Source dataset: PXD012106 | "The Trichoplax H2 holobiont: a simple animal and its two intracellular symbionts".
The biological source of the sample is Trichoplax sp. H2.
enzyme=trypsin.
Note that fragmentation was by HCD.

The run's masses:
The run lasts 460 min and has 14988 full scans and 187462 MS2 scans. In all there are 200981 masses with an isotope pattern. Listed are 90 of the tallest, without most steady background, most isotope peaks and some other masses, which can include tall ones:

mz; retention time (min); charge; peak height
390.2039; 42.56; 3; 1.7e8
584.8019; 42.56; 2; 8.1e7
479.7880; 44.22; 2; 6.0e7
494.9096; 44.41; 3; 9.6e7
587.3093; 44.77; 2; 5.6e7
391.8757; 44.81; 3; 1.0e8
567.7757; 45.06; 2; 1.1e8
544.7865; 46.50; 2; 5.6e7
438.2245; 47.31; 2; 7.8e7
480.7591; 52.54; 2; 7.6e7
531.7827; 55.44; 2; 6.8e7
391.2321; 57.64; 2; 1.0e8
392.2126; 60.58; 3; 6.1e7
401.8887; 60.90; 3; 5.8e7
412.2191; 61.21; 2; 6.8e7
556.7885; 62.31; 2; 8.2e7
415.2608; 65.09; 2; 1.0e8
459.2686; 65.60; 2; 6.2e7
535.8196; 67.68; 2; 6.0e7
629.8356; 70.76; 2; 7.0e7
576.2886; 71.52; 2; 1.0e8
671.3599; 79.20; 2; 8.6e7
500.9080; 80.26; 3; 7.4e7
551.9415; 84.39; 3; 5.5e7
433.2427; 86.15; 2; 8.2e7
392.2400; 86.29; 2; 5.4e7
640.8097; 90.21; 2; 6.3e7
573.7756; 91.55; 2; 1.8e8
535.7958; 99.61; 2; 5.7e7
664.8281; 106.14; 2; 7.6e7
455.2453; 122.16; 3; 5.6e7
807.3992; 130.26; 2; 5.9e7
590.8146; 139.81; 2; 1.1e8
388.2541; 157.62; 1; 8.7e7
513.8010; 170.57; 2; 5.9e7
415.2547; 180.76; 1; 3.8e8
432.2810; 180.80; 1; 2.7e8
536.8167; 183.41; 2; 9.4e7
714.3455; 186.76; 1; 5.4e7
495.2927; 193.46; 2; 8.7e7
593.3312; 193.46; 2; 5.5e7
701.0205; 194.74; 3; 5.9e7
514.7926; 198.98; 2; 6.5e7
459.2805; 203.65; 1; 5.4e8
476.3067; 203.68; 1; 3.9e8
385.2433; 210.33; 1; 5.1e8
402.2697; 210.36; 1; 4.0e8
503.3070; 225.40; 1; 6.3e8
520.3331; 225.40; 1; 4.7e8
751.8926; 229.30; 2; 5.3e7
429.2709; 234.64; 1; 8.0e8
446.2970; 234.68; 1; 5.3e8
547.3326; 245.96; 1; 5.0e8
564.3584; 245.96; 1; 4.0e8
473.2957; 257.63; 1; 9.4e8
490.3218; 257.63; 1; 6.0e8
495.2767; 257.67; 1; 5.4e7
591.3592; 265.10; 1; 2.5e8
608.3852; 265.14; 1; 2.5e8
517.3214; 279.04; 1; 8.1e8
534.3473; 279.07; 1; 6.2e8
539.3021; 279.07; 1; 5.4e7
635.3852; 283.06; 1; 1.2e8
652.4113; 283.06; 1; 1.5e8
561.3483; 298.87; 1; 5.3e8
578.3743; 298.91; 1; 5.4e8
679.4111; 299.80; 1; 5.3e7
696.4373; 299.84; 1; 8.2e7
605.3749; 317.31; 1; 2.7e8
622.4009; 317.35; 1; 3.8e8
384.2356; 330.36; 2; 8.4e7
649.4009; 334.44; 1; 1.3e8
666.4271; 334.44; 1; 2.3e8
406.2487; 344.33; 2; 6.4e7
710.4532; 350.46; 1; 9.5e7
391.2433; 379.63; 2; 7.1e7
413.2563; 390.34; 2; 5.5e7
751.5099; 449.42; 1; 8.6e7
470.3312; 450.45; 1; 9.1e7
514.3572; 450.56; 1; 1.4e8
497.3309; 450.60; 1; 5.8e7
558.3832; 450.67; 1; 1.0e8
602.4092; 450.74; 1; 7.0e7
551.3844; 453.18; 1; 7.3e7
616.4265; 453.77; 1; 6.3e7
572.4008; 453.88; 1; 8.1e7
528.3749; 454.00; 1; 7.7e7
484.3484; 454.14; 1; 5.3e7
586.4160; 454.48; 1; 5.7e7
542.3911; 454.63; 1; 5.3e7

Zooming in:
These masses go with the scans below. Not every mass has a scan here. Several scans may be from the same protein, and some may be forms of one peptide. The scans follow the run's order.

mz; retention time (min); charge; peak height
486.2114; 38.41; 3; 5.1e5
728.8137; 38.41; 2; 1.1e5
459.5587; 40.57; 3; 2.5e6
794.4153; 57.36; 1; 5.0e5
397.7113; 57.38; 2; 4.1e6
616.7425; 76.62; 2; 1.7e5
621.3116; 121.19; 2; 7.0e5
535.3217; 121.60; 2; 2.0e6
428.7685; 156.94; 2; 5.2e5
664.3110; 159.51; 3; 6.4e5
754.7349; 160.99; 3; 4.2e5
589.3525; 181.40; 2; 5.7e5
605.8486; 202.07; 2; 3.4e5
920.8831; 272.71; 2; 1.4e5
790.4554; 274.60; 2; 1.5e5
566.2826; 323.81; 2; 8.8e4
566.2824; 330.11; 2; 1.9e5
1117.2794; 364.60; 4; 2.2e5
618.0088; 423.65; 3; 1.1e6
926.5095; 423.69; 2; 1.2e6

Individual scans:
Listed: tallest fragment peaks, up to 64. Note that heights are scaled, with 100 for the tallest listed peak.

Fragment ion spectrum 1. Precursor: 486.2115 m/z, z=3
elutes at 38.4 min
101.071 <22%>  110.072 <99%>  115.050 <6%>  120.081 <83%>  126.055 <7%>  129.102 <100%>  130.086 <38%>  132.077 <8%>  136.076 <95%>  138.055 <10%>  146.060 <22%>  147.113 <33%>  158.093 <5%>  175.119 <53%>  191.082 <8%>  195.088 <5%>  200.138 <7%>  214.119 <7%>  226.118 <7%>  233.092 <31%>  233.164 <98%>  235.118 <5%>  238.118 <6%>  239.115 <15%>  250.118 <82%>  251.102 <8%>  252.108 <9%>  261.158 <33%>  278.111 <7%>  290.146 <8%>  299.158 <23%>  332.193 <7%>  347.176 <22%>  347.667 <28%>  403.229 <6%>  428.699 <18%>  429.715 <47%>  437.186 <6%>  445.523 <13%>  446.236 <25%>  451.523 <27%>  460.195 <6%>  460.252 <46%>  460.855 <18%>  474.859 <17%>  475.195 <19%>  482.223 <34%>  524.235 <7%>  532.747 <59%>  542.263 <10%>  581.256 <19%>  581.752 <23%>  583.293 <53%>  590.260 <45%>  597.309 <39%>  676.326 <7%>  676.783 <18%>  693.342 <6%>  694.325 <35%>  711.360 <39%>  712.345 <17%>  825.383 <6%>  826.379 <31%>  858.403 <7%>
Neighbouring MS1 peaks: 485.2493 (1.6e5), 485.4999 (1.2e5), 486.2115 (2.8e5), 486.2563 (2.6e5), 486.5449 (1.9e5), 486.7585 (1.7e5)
Interpretation: NYDTHNDHGIDR
P(correct): 0.99
Protein: Tetraspanin (TRIADDRAFT_54107, B3RR47, Trichoplax adhaerens)
Matched peaks: 175.119 -> y1, 290.146 -> y2, 403.229 -> y3, 460.252 -> y4, 597.309 -> y5, 299.158 -> y5++, 826.379 -> y7, 482.223 -> y8++, 532.747 -> y9++, 590.260 -> y10++, 278.111 -> b2, 158.093 -> y1-NH3, 694.325 -> y6-H2O, 347.667 -> y6-H2O++, 524.235 -> y9-NH3++, 581.256 -> y10-H2O++, 581.752 -> y10-NH3++, 250.118 -> a2, 195.088 -> internal HG, 239.115 -> internal TH, 252.108 -> internal HN, 110.072 -> H immonium, 136.076 -> Y immonium
Likely interfering peptide: LFQHNANK, 2+, precursor 486.26. Ions: 147.113 -> y1, 261.158 -> b2, 332.193 -> y3, 446.236 -> y4, 583.293 -> y5, 711.360 -> b6

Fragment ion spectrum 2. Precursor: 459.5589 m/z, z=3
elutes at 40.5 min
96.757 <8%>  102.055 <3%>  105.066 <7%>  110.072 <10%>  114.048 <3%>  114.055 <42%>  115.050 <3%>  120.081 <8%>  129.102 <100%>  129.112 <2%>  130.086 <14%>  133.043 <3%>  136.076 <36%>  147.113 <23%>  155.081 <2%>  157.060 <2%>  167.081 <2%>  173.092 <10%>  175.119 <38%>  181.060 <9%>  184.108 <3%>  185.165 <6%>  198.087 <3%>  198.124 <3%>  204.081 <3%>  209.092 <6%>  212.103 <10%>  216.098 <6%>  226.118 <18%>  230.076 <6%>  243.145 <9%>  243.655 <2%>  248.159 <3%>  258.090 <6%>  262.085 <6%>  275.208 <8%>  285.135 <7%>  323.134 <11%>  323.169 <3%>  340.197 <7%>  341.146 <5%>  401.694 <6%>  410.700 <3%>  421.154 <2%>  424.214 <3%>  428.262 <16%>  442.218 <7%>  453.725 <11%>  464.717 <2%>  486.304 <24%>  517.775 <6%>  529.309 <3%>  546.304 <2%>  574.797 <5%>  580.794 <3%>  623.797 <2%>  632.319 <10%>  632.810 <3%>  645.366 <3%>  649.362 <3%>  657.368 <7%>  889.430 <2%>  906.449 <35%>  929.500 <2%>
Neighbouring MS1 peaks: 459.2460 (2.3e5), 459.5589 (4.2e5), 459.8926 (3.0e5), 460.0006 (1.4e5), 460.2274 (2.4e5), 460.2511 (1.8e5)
Interpretation: no reliable match

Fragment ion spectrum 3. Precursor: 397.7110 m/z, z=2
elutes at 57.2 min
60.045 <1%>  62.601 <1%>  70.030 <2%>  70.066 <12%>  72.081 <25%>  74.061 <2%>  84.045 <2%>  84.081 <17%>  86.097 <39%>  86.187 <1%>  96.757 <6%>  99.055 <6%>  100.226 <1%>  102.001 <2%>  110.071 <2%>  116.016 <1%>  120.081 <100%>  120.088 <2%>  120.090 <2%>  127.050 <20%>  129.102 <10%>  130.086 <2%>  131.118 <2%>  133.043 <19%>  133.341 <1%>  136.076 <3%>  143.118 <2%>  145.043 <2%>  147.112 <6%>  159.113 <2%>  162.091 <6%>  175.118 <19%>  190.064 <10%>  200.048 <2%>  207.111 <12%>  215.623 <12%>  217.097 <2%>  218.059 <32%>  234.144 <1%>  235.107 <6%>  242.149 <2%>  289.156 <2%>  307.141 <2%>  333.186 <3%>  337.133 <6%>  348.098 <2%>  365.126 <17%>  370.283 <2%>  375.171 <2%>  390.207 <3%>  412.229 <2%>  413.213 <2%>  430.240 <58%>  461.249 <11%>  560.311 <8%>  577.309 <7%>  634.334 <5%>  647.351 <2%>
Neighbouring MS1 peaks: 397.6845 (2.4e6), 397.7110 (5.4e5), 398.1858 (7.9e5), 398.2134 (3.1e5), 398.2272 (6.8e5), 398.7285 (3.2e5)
Interpretation: FSVATNR
P(correct): 0.98
Protein: Single-stranded DNA-binding protein (TRIADDRAFT_61842, B3SC42, Trichoplax adhaerens)
Matched peaks: 175.118 -> y1, 390.207 -> y3, 461.249 -> y4, 560.311 -> y5, 647.351 -> y6, 235.107 -> b2, 217.097 -> b2-H2O, 207.111 -> a2, 60.045 -> S immonium, 72.081 -> V immonium, 74.061 -> T immonium, 120.081 -> F immonium

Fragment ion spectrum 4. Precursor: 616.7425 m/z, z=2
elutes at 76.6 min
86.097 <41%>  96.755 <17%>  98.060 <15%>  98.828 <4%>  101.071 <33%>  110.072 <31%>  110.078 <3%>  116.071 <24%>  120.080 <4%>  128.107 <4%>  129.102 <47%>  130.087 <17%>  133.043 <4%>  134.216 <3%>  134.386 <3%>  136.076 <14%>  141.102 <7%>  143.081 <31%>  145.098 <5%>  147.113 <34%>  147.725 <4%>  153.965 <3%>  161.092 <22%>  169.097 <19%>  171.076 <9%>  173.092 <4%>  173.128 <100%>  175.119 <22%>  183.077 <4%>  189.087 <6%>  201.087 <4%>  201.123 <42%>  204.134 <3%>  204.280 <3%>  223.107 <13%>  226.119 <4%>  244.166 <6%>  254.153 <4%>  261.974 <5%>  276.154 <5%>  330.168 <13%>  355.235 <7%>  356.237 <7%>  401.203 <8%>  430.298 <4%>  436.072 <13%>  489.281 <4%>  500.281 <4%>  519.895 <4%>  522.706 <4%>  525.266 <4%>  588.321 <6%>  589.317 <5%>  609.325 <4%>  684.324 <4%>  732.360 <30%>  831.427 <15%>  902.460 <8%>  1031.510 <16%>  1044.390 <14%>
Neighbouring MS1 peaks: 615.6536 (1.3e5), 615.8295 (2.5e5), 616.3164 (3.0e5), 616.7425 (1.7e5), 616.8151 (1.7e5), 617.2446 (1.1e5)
Interpretation: not identified
Seems to contain ions of: TVEAVNESNLR, 2+, precursor 616.32. Ions: 175.119 -> y1, 201.123 -> b2, 330.168 -> b3, 401.203 -> b4, 489.281 -> y4, 732.360 -> y6, 831.427 -> y7, 1031.510 -> y9

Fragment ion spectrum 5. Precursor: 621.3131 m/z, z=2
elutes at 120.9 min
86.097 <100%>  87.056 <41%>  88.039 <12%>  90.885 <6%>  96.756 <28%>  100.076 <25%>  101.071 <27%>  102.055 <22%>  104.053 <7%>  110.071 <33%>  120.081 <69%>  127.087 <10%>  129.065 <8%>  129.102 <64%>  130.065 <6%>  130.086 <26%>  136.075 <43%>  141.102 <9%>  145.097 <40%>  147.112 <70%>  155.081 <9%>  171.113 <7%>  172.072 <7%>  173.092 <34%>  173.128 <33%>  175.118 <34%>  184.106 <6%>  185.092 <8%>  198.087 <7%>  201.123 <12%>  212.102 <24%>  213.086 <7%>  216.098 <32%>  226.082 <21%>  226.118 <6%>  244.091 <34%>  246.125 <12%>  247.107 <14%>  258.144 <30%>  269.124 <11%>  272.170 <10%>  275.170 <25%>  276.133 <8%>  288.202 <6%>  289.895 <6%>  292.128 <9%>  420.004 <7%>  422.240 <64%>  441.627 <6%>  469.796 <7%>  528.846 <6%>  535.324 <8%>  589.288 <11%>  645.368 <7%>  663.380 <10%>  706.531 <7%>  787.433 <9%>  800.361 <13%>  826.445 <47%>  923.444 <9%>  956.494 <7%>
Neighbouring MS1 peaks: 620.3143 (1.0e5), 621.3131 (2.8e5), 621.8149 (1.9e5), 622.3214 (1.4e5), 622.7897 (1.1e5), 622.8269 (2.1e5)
Interpretation: ATNEYQIFQK
P(correct): 0.99
Protein: 3-phosphoinositide-dependent protein kinase 1 (TRIADDRAFT_31577, B3S9G1, Trichoplax adhaerens)
Matched peaks: 147.112 -> y1, 275.170 -> y2, 422.240 -> y3, 535.324 -> y4, 663.380 -> y5, 826.445 -> y6, 173.092 -> b2, 129.102 -> y1-H2O, 130.086 -> y1-NH3, 258.144 -> y2-NH3, 155.081 -> b2-H2O, 269.124 -> b3-H2O, 145.097 -> a2, 198.087 -> internal TN-H2O, 216.098 -> internal TN, 226.082 -> internal NE-H2O, 244.091 -> internal NE, 276.133 -> internal FQ, 292.128 -> internal YQ, 86.097 -> L/I immonium, 87.056 -> N immonium, 101.071 -> Q immonium, 102.055 -> E immonium, 120.081 -> F immonium, 136.075 -> Y immonium

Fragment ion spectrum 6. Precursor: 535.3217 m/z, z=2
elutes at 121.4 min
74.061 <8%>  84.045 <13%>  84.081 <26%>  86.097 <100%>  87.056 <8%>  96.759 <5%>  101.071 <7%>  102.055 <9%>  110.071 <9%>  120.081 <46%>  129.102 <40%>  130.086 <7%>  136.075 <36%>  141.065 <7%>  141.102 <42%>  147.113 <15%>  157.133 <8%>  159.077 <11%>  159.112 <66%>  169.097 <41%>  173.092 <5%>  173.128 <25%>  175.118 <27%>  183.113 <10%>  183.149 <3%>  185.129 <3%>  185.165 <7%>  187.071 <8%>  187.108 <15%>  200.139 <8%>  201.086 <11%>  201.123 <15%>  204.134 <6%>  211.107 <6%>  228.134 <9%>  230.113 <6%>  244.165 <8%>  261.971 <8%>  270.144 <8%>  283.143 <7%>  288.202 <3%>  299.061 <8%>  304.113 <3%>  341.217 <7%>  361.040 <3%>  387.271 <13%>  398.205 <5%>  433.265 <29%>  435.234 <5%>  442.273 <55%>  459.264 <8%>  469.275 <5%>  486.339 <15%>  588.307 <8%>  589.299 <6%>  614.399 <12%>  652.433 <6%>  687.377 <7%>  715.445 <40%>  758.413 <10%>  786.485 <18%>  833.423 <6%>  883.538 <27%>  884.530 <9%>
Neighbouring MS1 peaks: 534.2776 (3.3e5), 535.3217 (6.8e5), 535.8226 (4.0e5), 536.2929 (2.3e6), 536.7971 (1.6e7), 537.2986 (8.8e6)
Interpretation: SVPATQVVLR
P(correct): 0.99
Protein: Solute carrier organic anion transporter family member (TRIADDRAFT_11246, B3RLK5, Trichoplax adhaerens)
Matched peaks: 175.118 -> y1, 288.202 -> y2, 387.271 -> y3, 486.339 -> y4, 614.399 -> y5, 715.445 -> y6, 786.485 -> y7, 883.538 -> y8, 442.273 -> y8++, 187.108 -> b2, 433.265 -> y8-H2O++, 169.097 -> b2-H2O, 159.112 -> a2, 173.092 -> internal AT, 200.139 -> internal QV-CO, 228.134 -> internal QV, 230.113 -> internal TQ, 270.144 -> internal PAT, 398.205 -> internal PATQ, 74.061 -> T immonium, 84.045 -> Q-NH3 immonium, 86.097 -> L/I immonium, 101.071 -> Q immonium
Likely interfering peptide: AEIAVEGLNR, 2+, precursor 536.29. Ions: 201.086 -> b2, 459.264 -> y4, 588.307 -> y5, 687.377 -> y6, 758.413 -> y7

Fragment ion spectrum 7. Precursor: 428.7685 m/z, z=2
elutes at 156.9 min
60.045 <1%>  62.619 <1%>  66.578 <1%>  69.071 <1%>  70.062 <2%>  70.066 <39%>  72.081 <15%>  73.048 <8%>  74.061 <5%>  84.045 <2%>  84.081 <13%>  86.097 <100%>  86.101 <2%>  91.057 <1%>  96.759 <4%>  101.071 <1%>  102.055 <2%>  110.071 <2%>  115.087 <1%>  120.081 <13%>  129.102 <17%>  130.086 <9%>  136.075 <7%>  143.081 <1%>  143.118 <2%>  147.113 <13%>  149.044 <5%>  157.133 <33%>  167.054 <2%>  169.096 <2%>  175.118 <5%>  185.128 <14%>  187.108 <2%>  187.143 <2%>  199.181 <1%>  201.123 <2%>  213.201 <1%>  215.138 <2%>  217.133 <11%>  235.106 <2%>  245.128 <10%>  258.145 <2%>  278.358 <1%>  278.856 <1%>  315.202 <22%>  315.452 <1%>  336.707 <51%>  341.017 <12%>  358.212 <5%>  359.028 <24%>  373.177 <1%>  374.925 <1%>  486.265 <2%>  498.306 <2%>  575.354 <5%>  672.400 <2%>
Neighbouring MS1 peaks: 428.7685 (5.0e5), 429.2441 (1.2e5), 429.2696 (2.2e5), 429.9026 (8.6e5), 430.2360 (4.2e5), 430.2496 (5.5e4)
Interpretation: LAPFLPAK
P(correct): 0.35
Alternatives: none of these (0.65)
Protein: 3-phosphoinositide-dependent protein kinase 1 (TRIADDRAFT_31577, B3S9G1, Trichoplax adhaerens), if the peptide is right
Matched peaks: 147.113 -> y1, 315.202 -> y3, 575.354 -> y5, 672.400 -> y6, 336.707 -> y6++, 185.128 -> b2, 129.102 -> y1-H2O, 130.086 -> y1-NH3, 201.123 -> y2-NH3, 157.133 -> a2, 169.096 -> internal AP, 217.133 -> internal PF-CO, 245.128 -> internal PF, 358.212 -> internal PFL, 70.066 -> P immonium, 84.081 -> K-NH3 immonium, 86.097 -> L/I immonium, 120.081 -> F immonium

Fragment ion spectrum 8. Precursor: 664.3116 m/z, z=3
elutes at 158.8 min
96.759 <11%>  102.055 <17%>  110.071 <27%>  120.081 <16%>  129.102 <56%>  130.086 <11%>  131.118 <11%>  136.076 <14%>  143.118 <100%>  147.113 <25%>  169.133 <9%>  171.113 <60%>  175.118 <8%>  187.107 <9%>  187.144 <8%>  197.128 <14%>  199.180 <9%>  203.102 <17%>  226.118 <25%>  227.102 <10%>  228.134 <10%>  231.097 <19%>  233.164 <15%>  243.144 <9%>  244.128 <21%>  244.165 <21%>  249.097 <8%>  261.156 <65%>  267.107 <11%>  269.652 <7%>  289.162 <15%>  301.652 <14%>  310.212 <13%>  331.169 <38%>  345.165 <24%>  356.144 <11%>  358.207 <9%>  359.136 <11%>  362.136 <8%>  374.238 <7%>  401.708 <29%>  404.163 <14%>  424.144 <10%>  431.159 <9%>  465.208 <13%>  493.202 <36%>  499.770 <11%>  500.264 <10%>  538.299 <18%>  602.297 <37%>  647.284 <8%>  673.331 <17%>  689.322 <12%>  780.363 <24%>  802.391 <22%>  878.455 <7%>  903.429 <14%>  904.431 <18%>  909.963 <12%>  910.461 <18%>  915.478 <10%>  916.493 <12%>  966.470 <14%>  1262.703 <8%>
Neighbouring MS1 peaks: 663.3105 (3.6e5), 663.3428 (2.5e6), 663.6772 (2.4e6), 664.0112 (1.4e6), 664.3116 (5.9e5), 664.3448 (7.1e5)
Interpretation: FC[+57.0215]QHIC[+57.0215]QTRPC[+57.0215]KNGGK
P(correct): 0.50
Alternatives: none of these (0.50)
Protein: EGF-like domain-containing protein (TRIADDRAFT_34389, B3SE78, Trichoplax adhaerens), if the peptide is right
Matched peaks: 147.113 -> y1, 261.156 -> y3, 916.493 -> y8, 129.102 -> y1-H2O, 130.086 -> y1-NH3, 187.107 -> y2-NH3, 243.144 -> y3-H2O, 244.128 -> y3-NH3, 500.264 -> y9-H2O++, 110.071 -> H immonium, 120.081 -> F immonium

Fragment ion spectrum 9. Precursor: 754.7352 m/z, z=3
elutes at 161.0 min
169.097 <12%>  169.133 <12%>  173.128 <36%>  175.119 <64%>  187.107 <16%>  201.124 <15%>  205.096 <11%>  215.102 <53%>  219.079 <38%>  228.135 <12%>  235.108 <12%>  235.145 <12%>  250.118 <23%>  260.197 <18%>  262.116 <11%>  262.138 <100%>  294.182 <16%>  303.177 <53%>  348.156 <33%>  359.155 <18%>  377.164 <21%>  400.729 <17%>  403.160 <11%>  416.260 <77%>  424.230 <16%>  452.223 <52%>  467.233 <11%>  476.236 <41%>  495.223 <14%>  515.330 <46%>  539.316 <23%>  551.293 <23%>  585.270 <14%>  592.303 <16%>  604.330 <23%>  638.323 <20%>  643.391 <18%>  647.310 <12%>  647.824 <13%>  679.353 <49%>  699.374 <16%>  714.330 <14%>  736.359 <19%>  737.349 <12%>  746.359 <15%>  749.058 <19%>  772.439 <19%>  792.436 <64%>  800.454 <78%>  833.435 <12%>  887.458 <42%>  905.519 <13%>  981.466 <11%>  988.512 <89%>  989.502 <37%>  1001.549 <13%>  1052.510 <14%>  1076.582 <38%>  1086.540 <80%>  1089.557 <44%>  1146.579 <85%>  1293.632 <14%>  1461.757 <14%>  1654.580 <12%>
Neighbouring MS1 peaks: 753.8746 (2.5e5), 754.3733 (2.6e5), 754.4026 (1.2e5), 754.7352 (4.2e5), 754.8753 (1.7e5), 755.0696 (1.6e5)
Interpretation: SINHVQLLGNVGNDPVKVDDK as its M+1 isotope
P(correct): 0.99
Protein: Single-stranded DNA-binding protein (TRIADDRAFT_61842, B3SC42, Trichoplax adhaerens)
Matched peaks: 262.138 -> y2, 377.164 -> y3, 476.236 -> y4, 604.330 -> y5, 800.454 -> y7, 400.729 -> y7++, 1086.540 -> y10, 201.124 -> b2, 452.223 -> b4, 551.293 -> b5, 679.353 -> b6, 792.436 -> b7, 905.519 -> b8, 1076.582 -> b10, 1461.757 -> b14, 359.155 -> y3-H2O, 173.128 -> a2, 424.230 -> a4, 539.316 -> internal PVKVD

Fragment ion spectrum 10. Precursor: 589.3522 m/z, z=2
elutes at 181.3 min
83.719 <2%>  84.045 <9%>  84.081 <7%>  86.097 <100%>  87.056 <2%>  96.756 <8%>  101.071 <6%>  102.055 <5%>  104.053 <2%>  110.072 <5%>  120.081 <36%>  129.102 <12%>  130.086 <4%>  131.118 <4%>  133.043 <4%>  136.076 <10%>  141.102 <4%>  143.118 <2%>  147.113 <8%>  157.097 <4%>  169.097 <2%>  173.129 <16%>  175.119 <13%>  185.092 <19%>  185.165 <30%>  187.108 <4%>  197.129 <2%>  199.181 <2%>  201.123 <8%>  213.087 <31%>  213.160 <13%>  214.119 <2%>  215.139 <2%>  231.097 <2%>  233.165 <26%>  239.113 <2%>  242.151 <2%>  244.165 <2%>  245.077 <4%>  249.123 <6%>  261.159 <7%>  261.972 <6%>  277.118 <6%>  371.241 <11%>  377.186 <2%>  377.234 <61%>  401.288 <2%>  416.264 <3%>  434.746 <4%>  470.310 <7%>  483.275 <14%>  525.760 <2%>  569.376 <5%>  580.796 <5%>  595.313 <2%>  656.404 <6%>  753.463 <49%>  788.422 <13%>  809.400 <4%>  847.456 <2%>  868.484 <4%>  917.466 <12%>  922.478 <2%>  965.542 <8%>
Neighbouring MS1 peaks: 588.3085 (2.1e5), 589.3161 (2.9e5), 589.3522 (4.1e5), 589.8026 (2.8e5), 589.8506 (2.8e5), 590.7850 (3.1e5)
Interpretation: LVPDPSVVPVR
P(correct): 0.99
Protein: FAD dependent oxidoreductase domain-containing protein (TRIADDRAFT_60526, B3S8F8, Trichoplax adhaerens)
Matched peaks: 175.119 -> y1, 371.241 -> y3, 470.310 -> y4, 569.376 -> y5, 656.404 -> y6, 753.463 -> y7, 377.234 -> y7++, 868.484 -> y8, 434.746 -> y8++, 965.542 -> y9, 483.275 -> y9++, 213.160 -> b2, 185.165 -> a2, 157.097 -> internal PS-CO, 169.097 -> internal SV-H2O, 185.092 -> internal PS, 187.108 -> internal SV, 197.129 -> internal VP, 213.087 -> internal PD, 595.313 -> internal PDPSVV, 86.097 -> L/I immonium

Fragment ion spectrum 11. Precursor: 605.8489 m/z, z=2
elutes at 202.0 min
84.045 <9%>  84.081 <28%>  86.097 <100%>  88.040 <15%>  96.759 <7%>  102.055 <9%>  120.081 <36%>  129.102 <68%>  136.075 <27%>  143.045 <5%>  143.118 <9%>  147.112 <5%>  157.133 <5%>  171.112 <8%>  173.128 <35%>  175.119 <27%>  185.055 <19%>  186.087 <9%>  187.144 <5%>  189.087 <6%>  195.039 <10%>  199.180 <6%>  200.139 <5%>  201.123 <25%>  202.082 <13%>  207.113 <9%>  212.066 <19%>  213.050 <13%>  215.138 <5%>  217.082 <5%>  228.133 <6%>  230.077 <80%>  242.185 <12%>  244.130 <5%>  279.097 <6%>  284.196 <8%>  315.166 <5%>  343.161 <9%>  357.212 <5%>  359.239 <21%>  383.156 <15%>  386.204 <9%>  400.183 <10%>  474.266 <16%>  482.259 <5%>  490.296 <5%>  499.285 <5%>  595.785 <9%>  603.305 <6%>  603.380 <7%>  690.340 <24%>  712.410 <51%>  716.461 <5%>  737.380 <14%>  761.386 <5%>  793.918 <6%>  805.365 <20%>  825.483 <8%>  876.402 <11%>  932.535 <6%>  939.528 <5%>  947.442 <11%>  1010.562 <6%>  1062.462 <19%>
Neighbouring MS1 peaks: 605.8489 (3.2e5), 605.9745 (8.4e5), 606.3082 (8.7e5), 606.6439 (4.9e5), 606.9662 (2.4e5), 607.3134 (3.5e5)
Interpretation: SLANLPNVLNR
P(correct): 0.99
Protein: 28S ribosomal protein S34, mitochondrial (TRIADDRAFT_60507, B3S8E1, Trichoplax adhaerens)
Matched peaks: 175.119 -> y1, 712.410 -> y6, 825.483 -> y7, 939.528 -> y8, 1010.562 -> y9, 201.123 -> b2, 386.204 -> b4, 499.285 -> b5, 482.259 -> b5-NH3, 173.128 -> a2, 86.097 -> L/I immonium
Likely interfering peptide: DNLGIIKDAADSEDLAR, 3+, precursor 605.98. Ions: 230.077 -> b2, 343.161 -> b3, 359.239 -> y3, 400.183 -> b4, 474.266 -> y4, 603.305 -> y5, 690.340 -> y6, 805.365 -> y7, 876.402 -> y8, 947.442 -> y9, 1062.462 -> y10

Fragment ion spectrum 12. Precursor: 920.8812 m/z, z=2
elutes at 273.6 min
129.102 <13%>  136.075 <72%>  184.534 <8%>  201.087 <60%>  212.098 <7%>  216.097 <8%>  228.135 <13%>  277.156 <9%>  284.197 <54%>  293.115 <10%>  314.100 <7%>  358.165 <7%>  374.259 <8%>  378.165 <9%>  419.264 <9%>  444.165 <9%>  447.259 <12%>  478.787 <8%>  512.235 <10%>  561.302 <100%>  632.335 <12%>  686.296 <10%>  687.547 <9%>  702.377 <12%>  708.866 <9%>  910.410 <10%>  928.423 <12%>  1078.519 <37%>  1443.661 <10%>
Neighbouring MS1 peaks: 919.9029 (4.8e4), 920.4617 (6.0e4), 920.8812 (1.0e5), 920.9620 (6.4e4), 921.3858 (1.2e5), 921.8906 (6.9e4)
Interpretation: AENEIEEIAEEDSYEA
P(correct): 0.60
Alternatives: none of these (0.40)
Protein: Single-stranded DNA-binding protein (TRIADDRAFT_61842, B3SC42, Trichoplax adhaerens), if the peptide is right
Matched peaks: 201.087 -> b2, 444.165 -> b4, 686.296 -> b6, 928.423 -> b8, 910.410 -> b8-H2O, 136.075 -> Y immonium

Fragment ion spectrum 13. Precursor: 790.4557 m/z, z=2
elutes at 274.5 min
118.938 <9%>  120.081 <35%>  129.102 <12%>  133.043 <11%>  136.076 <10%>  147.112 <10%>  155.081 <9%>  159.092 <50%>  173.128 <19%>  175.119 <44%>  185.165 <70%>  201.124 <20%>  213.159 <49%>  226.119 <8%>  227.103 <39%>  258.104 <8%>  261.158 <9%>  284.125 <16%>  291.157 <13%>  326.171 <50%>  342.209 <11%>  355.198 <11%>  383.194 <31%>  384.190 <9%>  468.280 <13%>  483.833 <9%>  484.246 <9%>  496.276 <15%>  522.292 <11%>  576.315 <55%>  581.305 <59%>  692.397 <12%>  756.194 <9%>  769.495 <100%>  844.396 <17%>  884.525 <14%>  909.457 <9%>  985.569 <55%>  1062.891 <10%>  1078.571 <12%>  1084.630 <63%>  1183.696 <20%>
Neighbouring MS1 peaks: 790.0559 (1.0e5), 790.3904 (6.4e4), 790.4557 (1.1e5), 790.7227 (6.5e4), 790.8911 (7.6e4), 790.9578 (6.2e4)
Interpretation: IGPEVVTDPALLVTR
P(correct): 0.90
Protein: U3 small nucleolar ribonucleoprotein protein IMP3 (TRIADDRAFT_21036, B3RPB0, Trichoplax adhaerens)
Matched peaks: 175.119 -> y1, 769.495 -> y7, 884.525 -> y8, 985.569 -> y9, 1084.630 -> y10, 1183.696 -> y11, 496.276 -> b5, 468.280 -> a5, 284.125 -> internal GPE, 326.171 -> internal PEV, 383.194 -> internal GPEV

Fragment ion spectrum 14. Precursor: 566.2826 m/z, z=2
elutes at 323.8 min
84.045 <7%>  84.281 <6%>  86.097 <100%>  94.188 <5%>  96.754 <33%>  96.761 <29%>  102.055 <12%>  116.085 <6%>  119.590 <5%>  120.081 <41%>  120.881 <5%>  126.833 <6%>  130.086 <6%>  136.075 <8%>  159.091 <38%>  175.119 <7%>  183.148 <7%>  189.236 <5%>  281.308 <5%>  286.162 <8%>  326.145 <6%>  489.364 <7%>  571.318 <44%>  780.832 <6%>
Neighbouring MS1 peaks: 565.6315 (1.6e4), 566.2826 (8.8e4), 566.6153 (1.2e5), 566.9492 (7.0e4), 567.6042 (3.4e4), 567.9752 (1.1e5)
Interpretation: TSGDLSKHMR
P(correct): 0.60
Alternatives: none of these (0.40)
Protein: C2H2-type domain-containing protein (TRIADDRAFT_13838, B3RKD6, Trichoplax adhaerens), if the peptide is right
Matched peaks: 175.119 -> y1, 571.318 -> y4, 86.097 -> L/I immonium

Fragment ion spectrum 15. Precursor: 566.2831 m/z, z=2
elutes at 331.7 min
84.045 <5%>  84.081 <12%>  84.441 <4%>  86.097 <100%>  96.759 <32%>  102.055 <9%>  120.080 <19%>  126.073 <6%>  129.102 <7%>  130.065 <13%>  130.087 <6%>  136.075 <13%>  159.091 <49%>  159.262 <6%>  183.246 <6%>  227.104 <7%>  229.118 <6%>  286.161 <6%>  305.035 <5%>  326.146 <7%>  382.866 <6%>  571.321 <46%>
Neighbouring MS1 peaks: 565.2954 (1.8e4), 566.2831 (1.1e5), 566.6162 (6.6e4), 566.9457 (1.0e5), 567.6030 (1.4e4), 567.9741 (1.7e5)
Interpretation: TSGDLSKHMR
P(correct): 0.60
Alternatives: none of these (0.40)
Protein: C2H2-type domain-containing protein (TRIADDRAFT_13838, B3RKD6, Trichoplax adhaerens), if the peptide is right
Matched peaks: 571.321 -> y4, 84.081 -> K-NH3 immonium, 86.097 -> L/I immonium

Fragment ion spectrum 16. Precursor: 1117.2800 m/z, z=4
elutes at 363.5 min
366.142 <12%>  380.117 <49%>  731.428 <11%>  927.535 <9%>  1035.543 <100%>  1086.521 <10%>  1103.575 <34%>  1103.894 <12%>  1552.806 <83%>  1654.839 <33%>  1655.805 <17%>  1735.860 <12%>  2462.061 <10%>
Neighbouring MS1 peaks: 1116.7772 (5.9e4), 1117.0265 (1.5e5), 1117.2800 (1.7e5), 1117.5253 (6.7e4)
Interpretation: unidentified

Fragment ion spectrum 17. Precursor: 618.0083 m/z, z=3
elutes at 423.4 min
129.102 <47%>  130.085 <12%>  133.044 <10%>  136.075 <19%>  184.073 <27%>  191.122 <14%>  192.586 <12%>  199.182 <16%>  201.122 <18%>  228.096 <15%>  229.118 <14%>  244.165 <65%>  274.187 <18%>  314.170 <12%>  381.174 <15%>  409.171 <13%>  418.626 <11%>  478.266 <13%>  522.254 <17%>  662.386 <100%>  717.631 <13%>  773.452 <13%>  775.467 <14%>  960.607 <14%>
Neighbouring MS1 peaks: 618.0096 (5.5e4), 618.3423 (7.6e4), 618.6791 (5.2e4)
Interpretation: SSAYIVLDDLIALSFPK
P(correct): 0.90
Protein: Single-stranded DNA-binding protein (TRIADDRAFT_61842, B3SC42, Trichoplax adhaerens)
Matched peaks: 244.165 -> y2, 478.266 -> y4, 662.386 -> y6, 775.467 -> y7, 409.171 -> b4, 522.254 -> b5, 129.102 -> y1-H2O, 130.085 -> y1-NH3, 228.096 -> b3-H2O, 381.174 -> a4, 201.122 -> internal LS, 229.118 -> internal LD, 136.075 -> Y immonium

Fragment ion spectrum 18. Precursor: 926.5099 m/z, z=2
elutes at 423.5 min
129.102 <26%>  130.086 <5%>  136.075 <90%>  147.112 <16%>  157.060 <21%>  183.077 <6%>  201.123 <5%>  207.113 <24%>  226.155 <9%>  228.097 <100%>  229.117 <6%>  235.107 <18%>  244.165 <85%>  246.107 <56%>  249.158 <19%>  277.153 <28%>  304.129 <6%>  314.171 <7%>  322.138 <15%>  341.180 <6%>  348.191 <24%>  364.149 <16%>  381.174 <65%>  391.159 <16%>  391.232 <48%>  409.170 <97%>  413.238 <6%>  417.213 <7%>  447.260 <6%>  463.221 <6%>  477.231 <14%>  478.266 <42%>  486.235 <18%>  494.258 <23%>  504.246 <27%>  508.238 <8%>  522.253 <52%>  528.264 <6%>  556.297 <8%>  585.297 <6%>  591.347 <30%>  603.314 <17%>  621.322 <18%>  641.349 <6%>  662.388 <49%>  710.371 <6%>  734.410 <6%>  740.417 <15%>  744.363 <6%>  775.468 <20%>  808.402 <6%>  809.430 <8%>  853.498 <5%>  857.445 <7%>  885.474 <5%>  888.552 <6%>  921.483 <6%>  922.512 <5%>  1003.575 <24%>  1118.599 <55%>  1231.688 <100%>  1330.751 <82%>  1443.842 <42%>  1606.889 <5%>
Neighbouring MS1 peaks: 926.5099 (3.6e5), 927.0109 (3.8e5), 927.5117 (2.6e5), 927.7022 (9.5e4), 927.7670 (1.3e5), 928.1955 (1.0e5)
The same neutral mass as scan 17, in a different charge state and at about the same time. Recurring here: that scan's b4, b5, y2, y4, y6 and y7.
Interpretation: SSAYIVLDDLIALSFPK
P(correct): 0.99
Protein: Single-stranded DNA-binding protein (TRIADDRAFT_61842, B3SC42, Trichoplax adhaerens)
Matched peaks: 147.112 -> y1, 244.165 -> y2, 391.232 -> y3, 478.266 -> y4, 591.347 -> y5, 662.388 -> y6, 775.468 -> y7, 888.552 -> y8, 1003.575 -> y9, 1118.599 -> y10, 1231.688 -> y11, 1330.751 -> y12, 1443.842 -> y13, 1606.889 -> y14, 246.107 -> b3, 409.170 -> b4, 522.253 -> b5, 621.322 -> b6, 734.410 -> b7, 129.102 -> y1-H2O, 130.086 -> y1-NH3, 226.155 -> y2-H2O, 157.060 -> b2-H2O, 228.097 -> b3-H2O, 391.159 -> b4-H2O, 504.246 -> b5-H2O, 603.314 -> b6-H2O, 381.174 -> a4, 494.258 -> a5, 201.123 -> internal LS, 207.113 -> internal AY-CO, 229.117 -> internal LD, 235.107 -> internal AY, 249.158 -> internal YI-CO, 277.153 -> internal YI, 304.129 -> internal SAY-H2O, 322.138 -> internal SAY, 348.191 -> internal AYI, 413.238 -> internal DLIA, 447.260 -> internal AYIV, 136.075 -> Y immonium

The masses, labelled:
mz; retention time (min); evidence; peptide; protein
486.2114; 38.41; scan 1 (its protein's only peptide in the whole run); NYDTHNDHGIDR; Tetraspanin (B3RR47) (rests on one peptide)
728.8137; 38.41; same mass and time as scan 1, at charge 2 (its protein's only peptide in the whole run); NYDTHNDHGIDR; Tetraspanin (B3RR47) (rests on one peptide)
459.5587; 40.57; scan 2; unknown; -
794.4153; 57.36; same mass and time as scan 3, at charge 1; FSVATNR; Single-stranded DNA-binding protein (B3SC42)
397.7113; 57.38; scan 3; FSVATNR; Single-stranded DNA-binding protein (B3SC42)
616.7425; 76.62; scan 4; unknown; -
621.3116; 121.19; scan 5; ATNEYQIFQK; 3-phosphoinositide-dependent protein kinase 1 (B3S9G1)
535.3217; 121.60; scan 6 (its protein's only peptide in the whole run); SVPATQVVLR; Solute carrier organic anion transporter family member (B3RLK5) (rests on one peptide)
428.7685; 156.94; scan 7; LAPFLPAK (only a guess); 3-phosphoinositide-dependent protein kinase 1 (B3S9G1), if the peptide is right
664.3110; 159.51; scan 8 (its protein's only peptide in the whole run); FC[+57.0215]QHIC[+57.0215]QTRPC[+57.0215]KNGGK (uncertain); EGF-like domain-containing protein (B3SE78), if the peptide is right (rests on one peptide)
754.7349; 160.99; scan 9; SINHVQLLGNVGNDPVKVDDK as its M+1 isotope; Single-stranded DNA-binding protein (B3SC42)
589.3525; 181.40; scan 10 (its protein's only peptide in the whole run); LVPDPSVVPVR; FAD dependent oxidoreductase domain-containing protein (B3S8F8) (rests on one peptide)
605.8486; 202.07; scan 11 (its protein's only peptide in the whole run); SLANLPNVLNR; 28S ribosomal protein S34, mitochondrial (B3S8E1) (rests on one peptide)
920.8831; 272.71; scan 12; AENEIEEIAEEDSYEA (uncertain); Single-stranded DNA-binding protein (B3SC42), if the peptide is right
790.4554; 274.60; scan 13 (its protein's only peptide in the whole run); IGPEVVTDPALLVTR; U3 small nucleolar ribonucleoprotein protein IMP3 (B3RPB0) (rests on one peptide)
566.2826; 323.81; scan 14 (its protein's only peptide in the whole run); TSGDLSKHMR (uncertain); C2H2-type domain-containing protein (B3RKD6), if the peptide is right (rests on one peptide)
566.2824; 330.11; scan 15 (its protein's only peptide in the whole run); TSGDLSKHMR (uncertain); C2H2-type domain-containing protein (B3RKD6), if the peptide is right (rests on one peptide)
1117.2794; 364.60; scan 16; unknown; -
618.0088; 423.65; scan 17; SSAYIVLDDLIALSFPK; Single-stranded DNA-binding protein (B3SC42)
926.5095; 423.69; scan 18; SSAYIVLDDLIALSFPK; Single-stranded DNA-binding protein (B3SC42)

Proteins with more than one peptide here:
- Scans 3, 9, 17 and 18: 3 peptides of Single-stranded DNA-binding protein (TRIADDRAFT_61842, B3SC42, Trichoplax adhaerens). These scans cover residues 251-271, 275-281 and 343-359 of its 375 residues. Scan 12 may belong here too.